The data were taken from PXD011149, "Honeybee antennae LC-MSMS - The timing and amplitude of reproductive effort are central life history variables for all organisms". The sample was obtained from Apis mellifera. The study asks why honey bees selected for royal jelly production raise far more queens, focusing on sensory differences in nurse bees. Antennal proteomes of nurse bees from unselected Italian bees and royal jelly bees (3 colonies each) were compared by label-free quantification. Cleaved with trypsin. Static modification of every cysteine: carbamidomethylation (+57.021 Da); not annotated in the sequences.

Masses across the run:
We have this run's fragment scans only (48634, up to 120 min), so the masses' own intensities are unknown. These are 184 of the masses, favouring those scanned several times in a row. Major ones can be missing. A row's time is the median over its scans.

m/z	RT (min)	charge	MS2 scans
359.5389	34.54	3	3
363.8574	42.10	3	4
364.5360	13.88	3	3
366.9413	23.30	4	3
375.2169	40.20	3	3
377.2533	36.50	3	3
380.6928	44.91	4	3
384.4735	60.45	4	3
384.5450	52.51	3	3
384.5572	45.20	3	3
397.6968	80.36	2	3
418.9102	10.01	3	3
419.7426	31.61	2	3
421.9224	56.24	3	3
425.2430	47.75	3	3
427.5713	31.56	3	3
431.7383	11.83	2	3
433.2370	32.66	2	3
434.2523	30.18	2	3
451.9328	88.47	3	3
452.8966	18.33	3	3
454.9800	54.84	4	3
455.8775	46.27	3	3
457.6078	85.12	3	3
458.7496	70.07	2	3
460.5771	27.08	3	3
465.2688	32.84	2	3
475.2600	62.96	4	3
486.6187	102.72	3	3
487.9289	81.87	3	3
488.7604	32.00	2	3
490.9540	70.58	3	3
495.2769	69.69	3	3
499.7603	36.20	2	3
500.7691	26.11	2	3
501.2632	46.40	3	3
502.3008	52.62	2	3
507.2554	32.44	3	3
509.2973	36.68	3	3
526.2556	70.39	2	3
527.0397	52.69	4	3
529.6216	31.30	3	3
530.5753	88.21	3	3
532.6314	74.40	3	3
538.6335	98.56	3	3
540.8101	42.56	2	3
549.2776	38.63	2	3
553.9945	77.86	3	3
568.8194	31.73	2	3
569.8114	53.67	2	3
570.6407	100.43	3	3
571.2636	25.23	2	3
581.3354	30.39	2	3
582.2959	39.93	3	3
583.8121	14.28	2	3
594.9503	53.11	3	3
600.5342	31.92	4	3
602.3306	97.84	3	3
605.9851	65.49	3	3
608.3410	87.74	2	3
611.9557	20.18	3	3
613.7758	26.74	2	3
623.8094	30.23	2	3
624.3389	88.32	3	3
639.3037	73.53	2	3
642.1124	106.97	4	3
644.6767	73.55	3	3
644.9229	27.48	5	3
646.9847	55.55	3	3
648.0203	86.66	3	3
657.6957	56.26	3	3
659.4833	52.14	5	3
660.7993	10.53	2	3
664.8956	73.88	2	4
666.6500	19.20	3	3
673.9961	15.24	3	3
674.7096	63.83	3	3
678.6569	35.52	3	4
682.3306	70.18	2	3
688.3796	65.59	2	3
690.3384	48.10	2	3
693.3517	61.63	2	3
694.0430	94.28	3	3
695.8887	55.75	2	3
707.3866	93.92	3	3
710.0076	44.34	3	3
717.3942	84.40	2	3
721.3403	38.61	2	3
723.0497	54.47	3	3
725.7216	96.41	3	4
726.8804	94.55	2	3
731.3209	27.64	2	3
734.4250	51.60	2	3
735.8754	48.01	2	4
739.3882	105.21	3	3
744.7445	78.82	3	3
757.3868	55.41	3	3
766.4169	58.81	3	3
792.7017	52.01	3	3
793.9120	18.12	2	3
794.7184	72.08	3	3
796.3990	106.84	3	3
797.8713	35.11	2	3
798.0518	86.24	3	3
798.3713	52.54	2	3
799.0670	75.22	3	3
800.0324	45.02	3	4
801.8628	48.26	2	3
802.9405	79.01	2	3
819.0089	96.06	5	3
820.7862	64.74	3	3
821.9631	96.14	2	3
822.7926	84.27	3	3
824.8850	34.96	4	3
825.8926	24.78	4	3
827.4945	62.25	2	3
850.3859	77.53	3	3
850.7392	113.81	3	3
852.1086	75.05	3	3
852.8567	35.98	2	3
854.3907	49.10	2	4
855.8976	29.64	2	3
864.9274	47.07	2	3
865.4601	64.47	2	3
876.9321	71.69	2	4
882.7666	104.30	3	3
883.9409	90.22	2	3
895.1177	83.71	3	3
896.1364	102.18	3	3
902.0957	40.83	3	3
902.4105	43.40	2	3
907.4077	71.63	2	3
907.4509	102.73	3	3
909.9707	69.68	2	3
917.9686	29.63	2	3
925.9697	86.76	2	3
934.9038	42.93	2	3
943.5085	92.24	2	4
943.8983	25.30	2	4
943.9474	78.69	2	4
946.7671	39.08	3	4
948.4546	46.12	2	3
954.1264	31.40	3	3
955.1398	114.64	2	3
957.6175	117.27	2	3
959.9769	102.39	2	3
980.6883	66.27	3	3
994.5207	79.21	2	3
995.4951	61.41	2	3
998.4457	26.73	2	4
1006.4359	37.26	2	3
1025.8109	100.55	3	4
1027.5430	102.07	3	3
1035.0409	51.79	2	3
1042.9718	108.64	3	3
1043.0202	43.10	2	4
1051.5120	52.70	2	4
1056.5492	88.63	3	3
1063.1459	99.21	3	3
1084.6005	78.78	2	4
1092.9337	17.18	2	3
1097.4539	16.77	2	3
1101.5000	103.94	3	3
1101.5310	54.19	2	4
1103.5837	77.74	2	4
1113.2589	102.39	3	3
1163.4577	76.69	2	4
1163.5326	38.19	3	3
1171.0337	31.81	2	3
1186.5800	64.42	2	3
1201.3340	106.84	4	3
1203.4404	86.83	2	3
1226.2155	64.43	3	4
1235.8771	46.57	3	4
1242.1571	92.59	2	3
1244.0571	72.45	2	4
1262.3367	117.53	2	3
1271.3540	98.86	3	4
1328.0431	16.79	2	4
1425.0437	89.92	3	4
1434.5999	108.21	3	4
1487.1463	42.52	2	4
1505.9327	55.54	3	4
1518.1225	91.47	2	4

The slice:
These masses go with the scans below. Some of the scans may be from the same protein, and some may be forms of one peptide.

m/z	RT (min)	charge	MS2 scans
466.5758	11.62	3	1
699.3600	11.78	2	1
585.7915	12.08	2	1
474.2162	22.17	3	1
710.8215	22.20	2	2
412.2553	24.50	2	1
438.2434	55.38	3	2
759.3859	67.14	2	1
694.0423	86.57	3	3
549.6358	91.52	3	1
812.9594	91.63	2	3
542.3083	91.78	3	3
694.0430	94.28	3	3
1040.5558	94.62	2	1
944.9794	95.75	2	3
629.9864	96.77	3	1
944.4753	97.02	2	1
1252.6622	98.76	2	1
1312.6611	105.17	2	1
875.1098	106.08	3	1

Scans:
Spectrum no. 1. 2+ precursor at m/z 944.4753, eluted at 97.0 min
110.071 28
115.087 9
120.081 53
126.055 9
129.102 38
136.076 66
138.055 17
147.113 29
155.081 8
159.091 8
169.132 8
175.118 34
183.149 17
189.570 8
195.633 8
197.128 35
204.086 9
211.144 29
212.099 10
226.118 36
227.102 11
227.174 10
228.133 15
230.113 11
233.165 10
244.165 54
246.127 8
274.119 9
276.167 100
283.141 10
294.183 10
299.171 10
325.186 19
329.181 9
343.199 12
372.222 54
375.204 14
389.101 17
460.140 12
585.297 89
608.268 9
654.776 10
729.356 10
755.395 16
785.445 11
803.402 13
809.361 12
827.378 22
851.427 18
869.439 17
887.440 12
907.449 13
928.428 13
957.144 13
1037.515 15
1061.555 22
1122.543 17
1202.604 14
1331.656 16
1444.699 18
What each peak is: 147.113 y1 | 244.165 y2 | 851.427 y7 | 1061.555 y9 | 375.204 b3 | 827.378 b6 | 1037.515 b8 | 129.102 y1-H2O | 809.361 b6-H2O | 233.165 a2 | 608.268 internal PEAYF | 110.071 H immonium | 120.081 F immonium | 136.076 Y immonium | 159.091 W immonium
Putative peptide: FINWHEPIPEAYFPK (90%)
Protein: Phenoloxidase subunit A3 (406155, A0A8U1BYZ9)

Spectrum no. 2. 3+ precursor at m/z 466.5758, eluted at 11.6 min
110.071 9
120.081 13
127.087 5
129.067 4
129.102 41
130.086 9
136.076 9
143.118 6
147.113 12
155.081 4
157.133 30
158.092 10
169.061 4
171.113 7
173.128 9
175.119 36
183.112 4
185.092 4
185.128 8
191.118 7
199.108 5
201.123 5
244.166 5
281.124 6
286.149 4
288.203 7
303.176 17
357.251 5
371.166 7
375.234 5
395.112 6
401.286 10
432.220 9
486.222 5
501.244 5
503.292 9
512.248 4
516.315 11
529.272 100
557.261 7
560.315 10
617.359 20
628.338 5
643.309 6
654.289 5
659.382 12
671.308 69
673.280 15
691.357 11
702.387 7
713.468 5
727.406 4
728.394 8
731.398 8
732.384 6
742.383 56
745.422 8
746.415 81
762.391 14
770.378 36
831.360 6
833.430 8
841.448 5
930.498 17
What each peak is: 175.119 y1 | 303.176 y3 | 432.220 y4 | 529.272 y5 | 628.338 y6 | 727.406 y7 | 841.448 y8 | 486.222 b4 | 557.261 b5 | 671.308 b6 | 770.378 b7 | 158.092 y1-NH3 | 286.149 y3-NH3 | 512.248 y5-NH3 | 654.289 b6-NH3 | 643.309 a6 | 742.383 a7
Putative peptide: AREEANVVPEGAR (99%)
Protein: Phenoloxidase subunit A3 (406155, A0A8U1BYZ9)

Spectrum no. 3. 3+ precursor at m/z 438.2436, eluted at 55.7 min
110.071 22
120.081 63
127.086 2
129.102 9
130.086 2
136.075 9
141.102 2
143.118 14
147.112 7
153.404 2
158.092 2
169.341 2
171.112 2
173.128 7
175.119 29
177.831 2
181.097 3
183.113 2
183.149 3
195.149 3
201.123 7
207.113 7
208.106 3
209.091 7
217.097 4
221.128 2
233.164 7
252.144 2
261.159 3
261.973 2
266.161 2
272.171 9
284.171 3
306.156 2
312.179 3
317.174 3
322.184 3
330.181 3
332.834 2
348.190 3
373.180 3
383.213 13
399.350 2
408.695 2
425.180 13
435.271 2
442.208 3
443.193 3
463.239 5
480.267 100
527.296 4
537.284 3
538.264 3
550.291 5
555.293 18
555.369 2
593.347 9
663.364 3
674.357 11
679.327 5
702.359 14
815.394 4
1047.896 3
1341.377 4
What each peak is: 175.119 y1 | 312.179 y2 | 383.213 y3 | 480.267 y4 | 593.347 y5 | 373.180 b3 | 158.092 y1-NH3 | 463.239 y4-NH3 | 208.106 b2-H2O | 209.091 b2-NH3 | 442.208 b4-H2O | 443.193 b4-NH3 | 555.293 b5-H2O | 702.359 b6-H2O | 173.128 internal SL-CO | 183.113 internal SL-H2O | 201.123 internal SL | 233.164 internal LF-CO | 261.159 internal LF | 306.156 internal PAH | 330.181 internal FSL-H2O | 348.190 internal FSL | 110.071 H immonium | 120.081 F immonium
Putative peptide: QPFSLFIPAHR (99%)
Protein: Phenoloxidase subunit A3 (406155, A0A8U1BYZ9)

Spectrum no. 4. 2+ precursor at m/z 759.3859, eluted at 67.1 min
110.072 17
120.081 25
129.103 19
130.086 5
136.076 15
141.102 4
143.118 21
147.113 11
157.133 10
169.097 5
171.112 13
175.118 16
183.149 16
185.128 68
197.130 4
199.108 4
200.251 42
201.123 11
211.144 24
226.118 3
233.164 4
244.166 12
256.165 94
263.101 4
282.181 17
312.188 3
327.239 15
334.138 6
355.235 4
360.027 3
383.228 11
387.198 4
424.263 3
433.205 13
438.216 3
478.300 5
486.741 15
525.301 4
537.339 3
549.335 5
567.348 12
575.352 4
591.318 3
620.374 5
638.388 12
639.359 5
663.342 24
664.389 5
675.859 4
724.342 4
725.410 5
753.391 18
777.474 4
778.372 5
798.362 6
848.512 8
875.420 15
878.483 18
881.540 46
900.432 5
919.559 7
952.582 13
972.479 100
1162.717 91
What each peak is: 175.118 y1 | 387.198 y3 | 663.342 y5 | 778.372 y6 | 875.420 y7 | 438.216 y7^2 | 972.479 y8 | 486.741 y8^2 | 171.112 b2 | 433.205 b4 | 143.118 a2 | 334.138 internal AFD | 120.081 F immonium | 136.076 Y immonium
Putative peptide: VAFDIPPDYLPDR (99%)
Protein: Phenoloxidase subunit A3 (406155, A0A8U1BYZ9)

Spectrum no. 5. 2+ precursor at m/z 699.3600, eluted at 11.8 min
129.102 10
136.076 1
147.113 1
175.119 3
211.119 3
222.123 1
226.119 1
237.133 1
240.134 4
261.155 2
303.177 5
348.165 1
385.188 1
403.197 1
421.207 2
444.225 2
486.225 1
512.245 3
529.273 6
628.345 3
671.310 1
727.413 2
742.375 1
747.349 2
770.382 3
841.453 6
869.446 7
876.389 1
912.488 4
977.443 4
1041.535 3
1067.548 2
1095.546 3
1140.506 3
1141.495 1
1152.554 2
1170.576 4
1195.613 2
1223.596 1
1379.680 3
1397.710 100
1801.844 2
The same neutral mass as scan 2, in a different charge state and at about the same time. The peaks in common include scan 2's b6, b7, y1, y3, y5, y6, y7 and y8.
What each peak is: 175.119 y1 | 303.177 y3 | 529.273 y5 | 628.345 y6 | 727.413 y7 | 841.453 y8 | 912.488 y9 | 1041.535 y10 | 1170.576 y11 | 486.225 b4 | 671.310 b6 | 770.382 b7 | 869.446 b8 | 1095.546 b10 | 1152.554 b11 | 1223.596 b12 | 512.245 y5-NH3 | 211.119 b2-NH3 | 1067.548 a10 | 1195.613 a12 | 1397.710 precursor
Putative peptide: AREEANVVPEGAR (99%)
Protein: Phenoloxidase subunit A3 (406155, A0A8U1BYZ9)
Likely also present: EKYTEDEELNK, 2+, precursor 699.33. Ions: 147.113 y1 | 261.155 y2 | 421.207 b3 | 747.349 y6 | 876.389 y7 | 977.443 y8 | 1140.506 y9

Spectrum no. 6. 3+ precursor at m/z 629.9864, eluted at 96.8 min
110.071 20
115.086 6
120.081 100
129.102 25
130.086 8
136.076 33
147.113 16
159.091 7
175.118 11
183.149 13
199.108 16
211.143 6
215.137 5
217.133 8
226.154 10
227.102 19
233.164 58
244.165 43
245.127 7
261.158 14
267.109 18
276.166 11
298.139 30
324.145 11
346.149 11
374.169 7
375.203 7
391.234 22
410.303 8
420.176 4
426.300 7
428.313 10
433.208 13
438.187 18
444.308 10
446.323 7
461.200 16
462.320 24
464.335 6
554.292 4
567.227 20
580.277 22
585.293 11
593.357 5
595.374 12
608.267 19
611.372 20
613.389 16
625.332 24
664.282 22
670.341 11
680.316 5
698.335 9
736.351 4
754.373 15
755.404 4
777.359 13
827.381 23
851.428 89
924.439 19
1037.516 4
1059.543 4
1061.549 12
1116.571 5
Same neutral mass as scan 1, in a different charge state and at about the same time. The peaks in common include that scan's b3, b6, b8, y1, y2, y7 and y9.
What each peak is: 147.113 y1 | 244.165 y2 | 391.234 y3 | 554.292 y4 | 625.332 y5 | 754.373 y6 | 851.428 y7 | 1061.549 y9 | 261.158 b2 | 375.203 b3 | 698.335 b5 | 827.381 b6 | 924.439 b7 | 1037.516 b8 | 129.102 y1-H2O | 130.086 y1-NH3 | 226.154 y2-H2O | 1116.571 b9-H2O | 233.164 a2 | 670.341 a5 | 183.149 internal PI-CO | 199.108 internal EP-CO | 211.143 internal PI | 217.133 internal FP-CO | 227.102 internal EP | 245.127 internal FP | 267.109 internal HE | 298.139 internal PEA | 324.145 internal WH | 438.187 internal NWH | 461.200 internal PEAY | 567.227 internal NWHE | 608.267 internal PEAYF | 110.071 H immonium | 120.081 F immonium | 136.076 Y immonium | 159.091 W immonium
Putative peptide: FINWHEPIPEAYFPK (99%)
Protein: Phenoloxidase subunit A3 (406155, A0A8U1BYZ9)

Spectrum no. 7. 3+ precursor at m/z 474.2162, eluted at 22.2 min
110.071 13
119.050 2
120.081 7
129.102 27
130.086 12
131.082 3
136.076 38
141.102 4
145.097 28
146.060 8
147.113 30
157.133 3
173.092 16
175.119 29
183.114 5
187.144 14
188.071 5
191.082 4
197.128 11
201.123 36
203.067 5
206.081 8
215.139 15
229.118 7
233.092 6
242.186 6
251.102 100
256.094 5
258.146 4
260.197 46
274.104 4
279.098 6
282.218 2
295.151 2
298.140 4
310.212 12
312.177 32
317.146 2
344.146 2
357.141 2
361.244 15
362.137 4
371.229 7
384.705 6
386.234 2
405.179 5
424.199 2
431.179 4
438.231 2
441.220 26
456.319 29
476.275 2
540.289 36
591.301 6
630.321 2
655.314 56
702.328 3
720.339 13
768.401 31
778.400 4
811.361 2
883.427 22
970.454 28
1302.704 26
What each peak is: 175.119 y1 | 312.177 y2 | 441.220 y3 | 540.289 y4 | 655.314 y5 | 768.401 y6 | 384.705 y6^2 | 883.427 y7 | 970.454 y8 | 279.098 b2 | 295.151 y2-NH3 | 362.137 b3-H2O | 251.102 a2 | 145.097 internal TA-CO | 173.092 internal TA | 201.123 internal DL-CO | 203.067 internal SD | 229.118 internal DL | 256.094 internal ASD-H2O | 274.104 internal ASD | 344.146 internal DLD | 431.179 internal SDLD | 110.071 H immonium | 136.076 Y immonium
Putative peptide: DYTASDLDVEHR (99%)
Protein: Phenoloxidase subunit A3 (406155, A0A8U1BYZ9)

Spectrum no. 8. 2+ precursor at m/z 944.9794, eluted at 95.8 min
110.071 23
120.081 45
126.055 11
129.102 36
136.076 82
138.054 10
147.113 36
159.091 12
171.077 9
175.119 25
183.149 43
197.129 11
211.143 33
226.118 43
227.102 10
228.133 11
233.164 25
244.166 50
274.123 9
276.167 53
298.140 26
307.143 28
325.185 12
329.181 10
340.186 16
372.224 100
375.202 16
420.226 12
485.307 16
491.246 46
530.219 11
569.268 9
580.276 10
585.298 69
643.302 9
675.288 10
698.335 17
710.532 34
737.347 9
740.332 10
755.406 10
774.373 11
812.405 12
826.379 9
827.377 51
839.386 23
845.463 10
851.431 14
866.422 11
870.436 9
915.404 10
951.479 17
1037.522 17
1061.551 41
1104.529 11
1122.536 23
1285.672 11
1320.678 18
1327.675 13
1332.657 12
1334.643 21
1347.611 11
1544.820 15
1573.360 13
What each peak is: 147.113 y1 | 244.166 y2 | 851.431 y7 | 1061.551 y9 | 1327.675 y11 | 375.202 b3 | 698.335 b5 | 827.377 b6 | 1037.522 b8 | 1334.643 b11 | 129.102 y1-H2O | 737.347 y6-NH3 | 233.164 a2 | 298.140 internal PEA | 340.186 internal EPI | 110.071 H immonium | 120.081 F immonium | 136.076 Y immonium | 159.091 W immonium
Putative peptide: FINWHEPIPEAYFPK isolated at M+1 (99%)
Protein: Phenoloxidase subunit A3 (406155, A0A8U1BYZ9)

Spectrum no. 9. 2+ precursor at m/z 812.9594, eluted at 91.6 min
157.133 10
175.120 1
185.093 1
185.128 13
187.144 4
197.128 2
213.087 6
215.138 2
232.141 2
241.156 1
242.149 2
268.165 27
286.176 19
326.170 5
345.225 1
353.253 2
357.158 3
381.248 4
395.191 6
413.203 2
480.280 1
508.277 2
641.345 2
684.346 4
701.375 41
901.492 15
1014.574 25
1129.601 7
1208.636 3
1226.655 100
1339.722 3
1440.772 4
What each peak is: 175.120 y1 | 232.141 y2 | 345.225 y3 | 701.375 y6 | 901.492 y8 | 1014.574 y9 | 1129.601 y10 | 1226.655 y11 | 185.128 b2 | 286.176 b3 | 684.346 y6-NH3 | 1208.636 y11-H2O | 268.165 b3-H2O | 381.248 b4-H2O | 157.133 a2 | 185.093 internal PD-CO | 187.144 internal IT-CO | 197.128 internal IT-H2O | 213.087 internal PD | 215.138 internal IT | 242.149 internal QL | 326.170 internal LPD | 357.158 internal PMQ | 413.203 internal PDLS
Putative peptide: AITLPDLSIPMQLGR (99%)
Protein: Phenoloxidase subunit A3 (406155, A0A8U1BYZ9)

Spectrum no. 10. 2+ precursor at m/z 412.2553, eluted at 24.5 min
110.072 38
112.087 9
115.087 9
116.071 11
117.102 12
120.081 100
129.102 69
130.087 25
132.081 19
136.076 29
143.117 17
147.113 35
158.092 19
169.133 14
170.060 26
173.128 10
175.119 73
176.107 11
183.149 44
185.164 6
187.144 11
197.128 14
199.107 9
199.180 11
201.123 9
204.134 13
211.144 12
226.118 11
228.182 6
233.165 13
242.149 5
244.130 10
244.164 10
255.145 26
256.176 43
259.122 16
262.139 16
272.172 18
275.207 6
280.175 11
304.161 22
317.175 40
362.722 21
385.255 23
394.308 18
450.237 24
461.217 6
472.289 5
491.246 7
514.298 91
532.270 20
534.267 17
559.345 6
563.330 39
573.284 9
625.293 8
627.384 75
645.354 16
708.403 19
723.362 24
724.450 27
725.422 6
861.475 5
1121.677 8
What each peak is: 175.119 y1 | 272.172 y2 | 385.255 y3 | 514.298 y4 | 627.384 y5 | 362.722 y6^2 | 197.128 b2 | 158.092 y1-NH3 | 255.145 y2-NH3 | 169.133 a2 | 112.087 R-NH3 immonium
Putative peptide: VPIEIPR (99%)
Protein: Phenoloxidase subunit A3 (406155, A0A8U1BYZ9)

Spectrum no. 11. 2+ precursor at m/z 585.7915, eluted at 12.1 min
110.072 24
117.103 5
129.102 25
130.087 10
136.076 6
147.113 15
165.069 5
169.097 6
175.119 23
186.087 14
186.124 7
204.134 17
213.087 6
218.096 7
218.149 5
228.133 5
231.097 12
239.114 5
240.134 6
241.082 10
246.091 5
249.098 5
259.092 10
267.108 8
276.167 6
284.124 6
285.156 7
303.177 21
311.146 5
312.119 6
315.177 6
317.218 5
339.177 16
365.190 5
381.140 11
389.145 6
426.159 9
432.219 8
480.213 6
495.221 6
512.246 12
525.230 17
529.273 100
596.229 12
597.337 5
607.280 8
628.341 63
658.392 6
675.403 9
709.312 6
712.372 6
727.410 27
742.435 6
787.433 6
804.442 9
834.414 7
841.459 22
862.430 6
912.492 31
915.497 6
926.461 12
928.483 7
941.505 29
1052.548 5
Relative to scan 5, this peptide measures about 227.14 Da lighter. Recurring here: scan 5's y1, y3, y5, y6, y7, y8 and y9. Moved by the same mass: that scan's b4 to 259.092 (b2 here).
What each peak is: 175.119 y1 | 303.177 y3 | 432.219 y4 | 529.273 y5 | 628.341 y6 | 727.410 y7 | 841.459 y8 | 912.492 y9 | 259.092 b2 | 512.246 y5-NH3 | 241.082 b2-H2O | 312.119 b3-H2O | 426.159 b4-H2O | 525.230 b5-H2O | 231.097 a2 | 186.087 internal AN | 284.124 internal PEG | 285.156 internal ANV
Putative peptide: EEANVVPEGAR (99%)
Protein: Phenoloxidase subunit A3 (406155, A0A8U1BYZ9)

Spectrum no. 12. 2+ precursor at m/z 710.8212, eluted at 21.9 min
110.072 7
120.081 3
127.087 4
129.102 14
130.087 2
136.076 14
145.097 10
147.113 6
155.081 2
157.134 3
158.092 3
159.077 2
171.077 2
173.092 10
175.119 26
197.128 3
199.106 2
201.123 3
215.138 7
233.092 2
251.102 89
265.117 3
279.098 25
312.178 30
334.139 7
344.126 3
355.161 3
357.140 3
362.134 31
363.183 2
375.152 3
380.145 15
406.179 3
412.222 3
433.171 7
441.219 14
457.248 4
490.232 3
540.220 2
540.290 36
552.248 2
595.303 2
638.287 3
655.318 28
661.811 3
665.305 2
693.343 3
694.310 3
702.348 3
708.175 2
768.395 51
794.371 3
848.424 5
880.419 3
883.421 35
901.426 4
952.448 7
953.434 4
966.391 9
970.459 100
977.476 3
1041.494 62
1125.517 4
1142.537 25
Same neutral mass as scan 7, in a different charge state and at about the same time. Recurring here: that scan's y1, y2, y3, y4, y5, y6, y7 and y8.
What each peak is: 175.119 y1 | 312.178 y2 | 441.219 y3 | 540.290 y4 | 655.318 y5 | 768.395 y6 | 883.421 y7 | 970.459 y8 | 1041.494 y9 | 1142.537 y10 | 279.098 b2 | 380.145 b3 | 158.092 y1-NH3 | 638.287 y5-NH3 | 952.448 y8-H2O | 953.434 y8-NH3 | 1125.517 y10-NH3 | 362.134 b3-H2O | 433.171 b4-H2O | 251.102 a2 | 145.097 internal TA-CO | 155.081 internal TA-H2O | 159.077 internal AS | 173.092 internal TA | 265.117 internal YT | 375.152 internal TASD | 110.072 H immonium | 136.076 Y immonium
Putative peptide: DYTASDLDVEHR (99%)
Protein: Phenoloxidase subunit A3 (406155, A0A8U1BYZ9)

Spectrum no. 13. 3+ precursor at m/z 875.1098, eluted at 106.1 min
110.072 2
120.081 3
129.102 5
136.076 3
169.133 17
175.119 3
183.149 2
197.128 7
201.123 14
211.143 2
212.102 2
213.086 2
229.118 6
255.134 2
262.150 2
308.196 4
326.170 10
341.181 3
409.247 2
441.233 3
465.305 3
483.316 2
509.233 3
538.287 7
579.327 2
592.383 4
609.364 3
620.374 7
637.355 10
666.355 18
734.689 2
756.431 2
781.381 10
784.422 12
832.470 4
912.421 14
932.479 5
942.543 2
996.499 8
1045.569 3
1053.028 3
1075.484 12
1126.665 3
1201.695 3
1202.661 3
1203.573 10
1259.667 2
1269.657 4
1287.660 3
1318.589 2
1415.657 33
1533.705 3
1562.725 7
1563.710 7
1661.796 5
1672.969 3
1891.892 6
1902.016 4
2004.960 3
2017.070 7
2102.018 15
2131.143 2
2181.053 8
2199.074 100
What each peak is: 175.119 y1 | 262.150 y2 | 579.327 y5 | 666.355 y6 | 781.381 y7 | 912.421 y8 | 1075.484 y9 | 1203.573 y10 | 1415.657 y12 | 1562.725 y13 | 1661.796 y14 | 1891.892 y16 | 2004.960 y17 | 2199.074 y19 | 229.118 b2 | 326.170 b3 | 2102.018 b19 | 2181.053 y19-H2O | 201.123 a2 | 169.133 internal PV-CO | 183.149 internal LP-CO | 197.128 internal PV | 211.143 internal LP | 213.086 internal PD | 308.196 internal PPL | 341.181 internal PDK | 441.233 internal PLTE | 538.287 internal PPLTE | 637.355 internal PPLTEV | 120.081 F immonium | 136.076 Y immonium
Putative peptide: DLPVPPLTEVFPDKYMDSGIFSR (99%)
Protein: Phenoloxidase subunit A3 (406155, A0A8U1BYZ9)

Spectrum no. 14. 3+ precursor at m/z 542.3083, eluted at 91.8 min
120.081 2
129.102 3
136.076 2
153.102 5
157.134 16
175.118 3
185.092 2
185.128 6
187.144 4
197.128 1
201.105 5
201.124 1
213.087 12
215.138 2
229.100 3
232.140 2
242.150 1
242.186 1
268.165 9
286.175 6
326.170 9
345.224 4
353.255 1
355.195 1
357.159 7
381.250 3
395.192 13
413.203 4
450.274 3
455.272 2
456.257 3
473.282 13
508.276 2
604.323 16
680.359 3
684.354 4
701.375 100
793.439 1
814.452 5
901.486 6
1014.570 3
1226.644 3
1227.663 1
The same neutral mass as scan 9, at another charge and at about the same time. Shared peaks include that scan's b3, y1, y2, y3, y6, y8, y9 and y11.
What each peak is: 175.118 y1 | 232.140 y2 | 345.224 y3 | 473.282 y4 | 604.323 y5 | 701.375 y6 | 814.452 y7 | 901.486 y8 | 1014.570 y9 | 1226.644 y11 | 185.128 b2 | 286.175 b3 | 455.272 y4-H2O | 456.257 y4-NH3 | 684.354 y6-NH3 | 268.165 b3-H2O | 381.250 b4-H2O | 793.439 b8-H2O | 157.134 a2 | 185.092 internal PD-CO | 187.144 internal IT-CO | 197.128 internal IT-H2O | 201.105 internal PM-CO | 201.124 internal LS | 213.087 internal PD | 215.138 internal IT | 229.100 internal PM | 242.150 internal QL | 326.170 internal LPD | 357.159 internal PMQ | 413.203 internal PDLS
Putative peptide: AITLPDLSIPMQLGR (99%)
Protein: Phenoloxidase subunit A3 (406155, A0A8U1BYZ9)

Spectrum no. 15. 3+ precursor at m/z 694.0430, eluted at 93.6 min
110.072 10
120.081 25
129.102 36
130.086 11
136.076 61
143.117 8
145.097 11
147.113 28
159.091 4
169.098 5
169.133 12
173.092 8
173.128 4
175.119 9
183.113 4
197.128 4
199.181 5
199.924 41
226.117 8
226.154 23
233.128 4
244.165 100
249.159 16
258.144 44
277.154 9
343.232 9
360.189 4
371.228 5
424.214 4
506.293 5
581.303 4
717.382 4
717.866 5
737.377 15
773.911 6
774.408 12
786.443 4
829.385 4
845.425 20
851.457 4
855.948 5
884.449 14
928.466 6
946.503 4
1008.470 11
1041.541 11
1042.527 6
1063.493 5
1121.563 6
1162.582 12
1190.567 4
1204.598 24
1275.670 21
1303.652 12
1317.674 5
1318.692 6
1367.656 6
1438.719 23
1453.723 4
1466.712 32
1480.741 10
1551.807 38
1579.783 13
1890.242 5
What each peak is: 147.113 y1 | 244.165 y2 | 343.232 y3 | 506.293 y4 | 717.382 y12^2 | 773.911 y13^2 | 258.144 b3 | 371.228 b4 | 129.102 y1-H2O | 130.086 y1-NH3 | 226.154 y2-H2O | 360.189 internal PVY | 120.081 F immonium | 136.076 Y immonium
Putative peptide: SGILYLFDRPSEPVYVPK (90%)
Protein: Phenoloxidase subunit A3 (406155, A0A8U1BYZ9)

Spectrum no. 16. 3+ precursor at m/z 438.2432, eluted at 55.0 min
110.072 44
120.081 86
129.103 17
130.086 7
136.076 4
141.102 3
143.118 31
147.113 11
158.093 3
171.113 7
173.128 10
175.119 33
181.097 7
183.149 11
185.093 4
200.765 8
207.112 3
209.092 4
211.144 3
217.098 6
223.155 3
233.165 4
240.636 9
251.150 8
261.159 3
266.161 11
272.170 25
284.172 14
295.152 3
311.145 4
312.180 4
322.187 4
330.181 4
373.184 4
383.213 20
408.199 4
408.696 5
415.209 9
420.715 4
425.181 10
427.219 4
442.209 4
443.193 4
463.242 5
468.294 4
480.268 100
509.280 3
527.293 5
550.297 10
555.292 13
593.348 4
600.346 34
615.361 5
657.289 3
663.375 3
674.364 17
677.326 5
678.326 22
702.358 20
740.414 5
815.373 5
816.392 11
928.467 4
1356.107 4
The same precursor as scan 3. The peaks in common include that scan's b3, y1, y2, y3, y4 and y5.
What each peak is: 175.119 y1 | 312.180 y2 | 383.213 y3 | 480.268 y4 | 240.636 y4^2 | 593.348 y5 | 740.414 y6 | 373.184 b3 | 158.093 y1-NH3 | 295.152 y2-NH3 | 463.242 y4-NH3 | 209.092 b2-NH3 | 442.209 b4-H2O | 443.193 b4-NH3 | 555.292 b5-H2O | 702.358 b6-H2O | 183.149 internal IP-CO | 211.144 internal IP | 233.165 internal LF-CO | 261.159 internal LF | 110.072 H immonium | 120.081 F immonium
Putative peptide: QPFSLFIPAHR (99%)
Protein: Phenoloxidase subunit A3 (406155, A0A8U1BYZ9)

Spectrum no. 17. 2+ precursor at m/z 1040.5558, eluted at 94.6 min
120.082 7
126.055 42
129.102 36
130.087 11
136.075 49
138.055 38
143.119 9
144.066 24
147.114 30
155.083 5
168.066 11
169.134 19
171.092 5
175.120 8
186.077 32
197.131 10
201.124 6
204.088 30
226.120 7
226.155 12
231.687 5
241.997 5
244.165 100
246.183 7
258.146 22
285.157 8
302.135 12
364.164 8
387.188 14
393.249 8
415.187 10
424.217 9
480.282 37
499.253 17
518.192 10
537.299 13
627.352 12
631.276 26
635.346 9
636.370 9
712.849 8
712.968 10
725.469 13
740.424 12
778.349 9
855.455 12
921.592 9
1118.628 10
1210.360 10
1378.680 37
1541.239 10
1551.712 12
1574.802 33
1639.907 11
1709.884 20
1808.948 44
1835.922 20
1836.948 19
Same neutral mass as scan 15, in a different charge state. Shared peaks include scan 15's b3, y1 and y2.
What each peak is: 147.114 y1 | 244.165 y2 | 1709.884 y14 | 855.455 y14^2 | 258.146 b3 | 1378.680 b12 | 1574.802 b14 | 1836.948 b16 | 129.102 y1-H2O | 130.087 y1-NH3 | 226.155 y2-H2O | 1808.948 a16 | 120.082 F immonium | 136.075 Y immonium
Putative peptide: SGILYLFDRPSEPVYVPK (90%)
Protein: Phenoloxidase subunit A3 (406155, A0A8U1BYZ9)

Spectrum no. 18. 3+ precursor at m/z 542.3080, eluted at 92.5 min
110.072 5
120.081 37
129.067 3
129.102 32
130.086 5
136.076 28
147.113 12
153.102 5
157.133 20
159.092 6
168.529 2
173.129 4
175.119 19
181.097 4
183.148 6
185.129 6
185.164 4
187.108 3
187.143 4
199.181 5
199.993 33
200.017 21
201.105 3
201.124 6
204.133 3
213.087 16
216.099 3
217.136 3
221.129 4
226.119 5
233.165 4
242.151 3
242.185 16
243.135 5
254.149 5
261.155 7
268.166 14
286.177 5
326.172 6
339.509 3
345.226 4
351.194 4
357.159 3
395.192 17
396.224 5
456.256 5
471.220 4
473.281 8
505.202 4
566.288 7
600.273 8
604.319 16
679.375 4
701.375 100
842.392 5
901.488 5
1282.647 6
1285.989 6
Same precursor as scan 14. Shared peaks include scan 14's b2, b3, y1, y3, y4, y5, y6 and y8.
What each peak is: 175.119 y1 | 345.226 y3 | 473.281 y4 | 604.319 y5 | 701.375 y6 | 351.194 y6^2 | 901.488 y8 | 185.129 b2 | 286.177 b3 | 456.256 y4-NH3 | 268.166 b3-H2O | 157.133 a2 | 326.172 internal LPD | 357.159 internal PMQ
Putative peptide: AITLPDLSIPMQLGR (99%)
Protein: Phenoloxidase subunit A3 (406155, A0A8U1BYZ9)

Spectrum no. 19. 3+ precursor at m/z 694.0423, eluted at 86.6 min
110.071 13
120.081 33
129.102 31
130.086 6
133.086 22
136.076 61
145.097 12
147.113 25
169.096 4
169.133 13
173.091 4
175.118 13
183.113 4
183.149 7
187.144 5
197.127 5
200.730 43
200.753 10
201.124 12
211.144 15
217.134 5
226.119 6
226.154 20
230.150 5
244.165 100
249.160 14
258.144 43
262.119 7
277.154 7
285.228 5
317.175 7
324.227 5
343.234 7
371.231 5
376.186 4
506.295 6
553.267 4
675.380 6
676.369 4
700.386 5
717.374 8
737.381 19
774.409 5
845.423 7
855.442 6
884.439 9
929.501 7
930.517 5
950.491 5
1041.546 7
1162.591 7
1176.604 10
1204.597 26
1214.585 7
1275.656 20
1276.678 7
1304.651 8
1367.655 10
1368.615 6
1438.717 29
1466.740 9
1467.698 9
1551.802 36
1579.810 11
The same precursor as scan 15, but 7 min earlier. Shared peaks include that scan's b3, b4, y1, y2, y3, y4 and y12^2.
What each peak is: 147.113 y1 | 244.165 y2 | 343.234 y3 | 506.295 y4 | 717.374 y12^2 | 855.442 y14^2 | 258.144 b3 | 371.231 b4 | 129.102 y1-H2O | 130.086 y1-NH3 | 226.154 y2-H2O | 230.150 a3 | 376.186 internal LFD | 120.081 F immonium | 136.076 Y immonium
Putative peptide: SGILYLFDRPSEPVYVPK (90%)
Protein: Phenoloxidase subunit A3 (406155, A0A8U1BYZ9)

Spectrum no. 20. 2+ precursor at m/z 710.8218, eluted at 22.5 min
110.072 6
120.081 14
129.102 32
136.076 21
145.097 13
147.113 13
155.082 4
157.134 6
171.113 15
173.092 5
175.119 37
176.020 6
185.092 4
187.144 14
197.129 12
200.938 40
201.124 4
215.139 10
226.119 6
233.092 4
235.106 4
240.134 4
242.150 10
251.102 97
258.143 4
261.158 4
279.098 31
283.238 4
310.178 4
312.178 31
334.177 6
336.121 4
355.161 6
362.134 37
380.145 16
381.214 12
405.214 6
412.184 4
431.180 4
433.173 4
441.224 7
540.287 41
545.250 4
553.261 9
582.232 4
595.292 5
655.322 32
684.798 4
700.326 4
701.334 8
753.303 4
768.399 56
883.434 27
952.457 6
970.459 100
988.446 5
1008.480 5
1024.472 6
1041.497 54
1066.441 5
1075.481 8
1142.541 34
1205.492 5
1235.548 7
Same precursor as scan 12. Recurring here: that scan's y3, y4, y5, y6, y7, y8, y9 and y10.
What each peak is: 175.119 y1 | 312.178 y2 | 441.224 y3 | 540.287 y4 | 655.322 y5 | 768.399 y6 | 883.434 y7 | 970.459 y8 | 1041.497 y9 | 1142.541 y10 | 279.098 b2 | 380.145 b3 | 952.457 y8-H2O | 1024.472 y9-NH3 | 362.134 b3-H2O | 433.173 b4-H2O | 251.102 a2 | 145.097 internal TA-CO | 155.082 internal TA-H2O | 173.092 internal TA | 431.180 internal SDLD | 110.072 H immonium | 136.076 Y immonium
Putative peptide: DYTASDLDVEHR (99%)
Protein: Phenoloxidase subunit A3 (406155, A0A8U1BYZ9)

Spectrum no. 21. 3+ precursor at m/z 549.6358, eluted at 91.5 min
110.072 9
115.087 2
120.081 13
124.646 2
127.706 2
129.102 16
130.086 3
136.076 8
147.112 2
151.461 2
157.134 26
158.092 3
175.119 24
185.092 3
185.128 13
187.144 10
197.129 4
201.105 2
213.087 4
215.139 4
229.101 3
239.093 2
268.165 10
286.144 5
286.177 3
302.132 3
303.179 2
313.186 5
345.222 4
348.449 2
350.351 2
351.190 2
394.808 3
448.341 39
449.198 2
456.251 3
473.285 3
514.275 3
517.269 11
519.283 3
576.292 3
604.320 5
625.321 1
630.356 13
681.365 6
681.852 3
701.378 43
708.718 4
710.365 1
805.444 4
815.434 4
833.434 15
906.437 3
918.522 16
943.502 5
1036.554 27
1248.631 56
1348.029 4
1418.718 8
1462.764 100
Relative to scan 9, this peptide measures about 21.98 Da heavier. The peaks in common include scan 9's b2, b3, y1, y3 and y6. Moved by the same mass: that scan's y11 to 1248.631.
What each peak is: 175.119 y1 | 345.222 y3 | 473.285 y4 | 604.320 y5 | 701.378 y6 | 351.190 y6^2 | 576.292 y10^2 | 1248.631 y11 | 681.365 y12^2 | 1462.764 y13 | 185.128 b2 | 286.177 b3 | 833.434 b8 | 158.092 y1-NH3 | 456.251 y4-NH3 | 268.165 b3-H2O | 815.434 b8-H2O | 157.134 a2 | 805.444 a8 | 187.144 internal IT-CO | 197.129 internal IT-H2O | 201.105 internal PM-CO | 215.139 internal IT | 229.101 internal PM | 449.198 internal TLPD[Cation:Na]
Putative peptide: AITLPDLSIPMQLGR + a sodium ion in place of a proton (+21.982 Da) (site open) (90%)
Protein: Phenoloxidase subunit A3 (406155, A0A8U1BYZ9)

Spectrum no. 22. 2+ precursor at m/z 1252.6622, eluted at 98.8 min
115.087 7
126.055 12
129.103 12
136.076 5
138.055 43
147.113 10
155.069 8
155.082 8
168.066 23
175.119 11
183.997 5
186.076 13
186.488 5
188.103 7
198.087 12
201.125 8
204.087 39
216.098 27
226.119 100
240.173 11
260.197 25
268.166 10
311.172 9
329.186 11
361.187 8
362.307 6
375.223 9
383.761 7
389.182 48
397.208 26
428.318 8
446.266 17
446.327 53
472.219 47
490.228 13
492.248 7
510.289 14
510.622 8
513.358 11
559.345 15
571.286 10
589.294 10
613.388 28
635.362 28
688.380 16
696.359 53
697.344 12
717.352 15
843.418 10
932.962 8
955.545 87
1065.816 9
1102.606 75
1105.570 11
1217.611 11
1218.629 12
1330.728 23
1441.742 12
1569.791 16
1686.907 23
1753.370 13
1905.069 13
What each peak is: 147.113 y1 | 260.197 y2 | 375.223 y3 | 446.266 y4 | 559.345 y5 | 688.380 y6 | 955.545 y9 | 1102.606 y10 | 1330.728 y12 | 216.098 b2 | 329.186 b3 | 717.352 b6 | 129.103 y1-H2O | 1441.742 y13-NH3 | 1569.791 y14-NH3 | 198.087 b2-H2O | 311.172 b3-H2O | 188.103 a2 | 268.166 internal PGI | 389.182 internal PQY | 397.208 internal PGIE | 490.228 internal PQYT | 492.248 internal QYTV | 510.289 internal PGIEI | 589.294 internal PQYTV | 136.076 Y immonium
Putative peptide: NTLPQYTVQQLDFPGIEIADIK isolated at M+1 (98%)
Protein: Phenoloxidase subunit A3 (406155, A0A8U1BYZ9)

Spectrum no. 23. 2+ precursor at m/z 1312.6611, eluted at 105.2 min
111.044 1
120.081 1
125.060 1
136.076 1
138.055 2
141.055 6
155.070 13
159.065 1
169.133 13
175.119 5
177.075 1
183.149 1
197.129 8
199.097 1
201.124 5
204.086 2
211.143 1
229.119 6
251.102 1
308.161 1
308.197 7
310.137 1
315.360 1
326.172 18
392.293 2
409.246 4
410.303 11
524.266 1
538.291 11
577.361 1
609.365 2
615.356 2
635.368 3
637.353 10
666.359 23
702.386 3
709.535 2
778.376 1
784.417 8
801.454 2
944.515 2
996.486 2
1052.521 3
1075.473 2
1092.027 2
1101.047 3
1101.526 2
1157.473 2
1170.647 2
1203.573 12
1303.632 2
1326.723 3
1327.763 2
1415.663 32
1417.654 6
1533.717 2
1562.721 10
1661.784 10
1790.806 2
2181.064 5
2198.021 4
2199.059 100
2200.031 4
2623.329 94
What each peak is: 175.119 y1 | 666.359 y6 | 1075.473 y9 | 1203.573 y10 | 1415.663 y12 | 1562.721 y13 | 1661.784 y14 | 1790.806 y15 | 2199.059 y19 | 229.119 b2 | 326.172 b3 | 2181.064 y19-H2O | 308.161 b3-H2O | 944.515 b9-H2O | 2198.021 b20-NH3 | 201.124 a2 | 1303.632 precursor-NH3^2 | 169.133 internal PV-CO | 183.149 internal LP-CO | 197.129 internal PV | 211.143 internal LP | 308.197 internal PPL | 637.353 internal PPLTEV | 120.081 F immonium | 136.076 Y immonium
Putative peptide: DLPVPPLTEVFPDKYMDSGIFSR isolated at M+1 (99%)
Protein: Phenoloxidase subunit A3 (406155, A0A8U1BYZ9)

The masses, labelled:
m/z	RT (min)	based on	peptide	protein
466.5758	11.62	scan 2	AREEANVVPEGAR	Phenoloxidase subunit A3 (A0A8U1BYZ9)
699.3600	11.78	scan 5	AREEANVVPEGAR	Phenoloxidase subunit A3 (A0A8U1BYZ9)
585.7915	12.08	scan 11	EEANVVPEGAR	Phenoloxidase subunit A3 (A0A8U1BYZ9)
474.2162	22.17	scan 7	DYTASDLDVEHR	Phenoloxidase subunit A3 (A0A8U1BYZ9)
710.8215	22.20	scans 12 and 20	DYTASDLDVEHR	Phenoloxidase subunit A3 (A0A8U1BYZ9)
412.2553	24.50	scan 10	VPIEIPR	Phenoloxidase subunit A3 (A0A8U1BYZ9)
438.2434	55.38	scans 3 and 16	QPFSLFIPAHR	Phenoloxidase subunit A3 (A0A8U1BYZ9)
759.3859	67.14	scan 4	VAFDIPPDYLPDR	Phenoloxidase subunit A3 (A0A8U1BYZ9)
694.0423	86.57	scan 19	SGILYLFDRPSEPVYVPK	Phenoloxidase subunit A3 (A0A8U1BYZ9)
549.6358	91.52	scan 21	AITLPDLSIPMQLGR with a sodium ion in place of a proton (+21.982 Da); the site is not settled	Phenoloxidase subunit A3 (A0A8U1BYZ9)
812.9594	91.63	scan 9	AITLPDLSIPMQLGR	Phenoloxidase subunit A3 (A0A8U1BYZ9)
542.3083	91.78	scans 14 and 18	AITLPDLSIPMQLGR	Phenoloxidase subunit A3 (A0A8U1BYZ9)
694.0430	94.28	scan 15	SGILYLFDRPSEPVYVPK	Phenoloxidase subunit A3 (A0A8U1BYZ9)
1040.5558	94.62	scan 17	SGILYLFDRPSEPVYVPK	Phenoloxidase subunit A3 (A0A8U1BYZ9)
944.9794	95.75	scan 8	FINWHEPIPEAYFPK isolated at M+1	Phenoloxidase subunit A3 (A0A8U1BYZ9)
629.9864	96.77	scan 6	FINWHEPIPEAYFPK	Phenoloxidase subunit A3 (A0A8U1BYZ9)
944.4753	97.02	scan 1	FINWHEPIPEAYFPK	Phenoloxidase subunit A3 (A0A8U1BYZ9)
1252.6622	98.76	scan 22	NTLPQYTVQQLDFPGIEIADIK isolated at M+1	Phenoloxidase subunit A3 (A0A8U1BYZ9)
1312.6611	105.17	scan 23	DLPVPPLTEVFPDKYMDSGIFSR isolated at M+1	Phenoloxidase subunit A3 (A0A8U1BYZ9)
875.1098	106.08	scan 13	DLPVPPLTEVFPDKYMDSGIFSR	Phenoloxidase subunit A3 (A0A8U1BYZ9)

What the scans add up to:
- Scans 1, 2, 3, 4, 5, 6, 7, 8, 9, 10, 11, 12, 13, 14, 15, 16, 17, 18, 19, 20, 21, 22 and 23: 11 peptides of Phenoloxidase subunit A3 (406155, A0A8U1BYZ9). These scans cover residues 6-23, 28-40, 64-78, 80-90, 141-195, 260-274 and 417-438 of its 693 residues.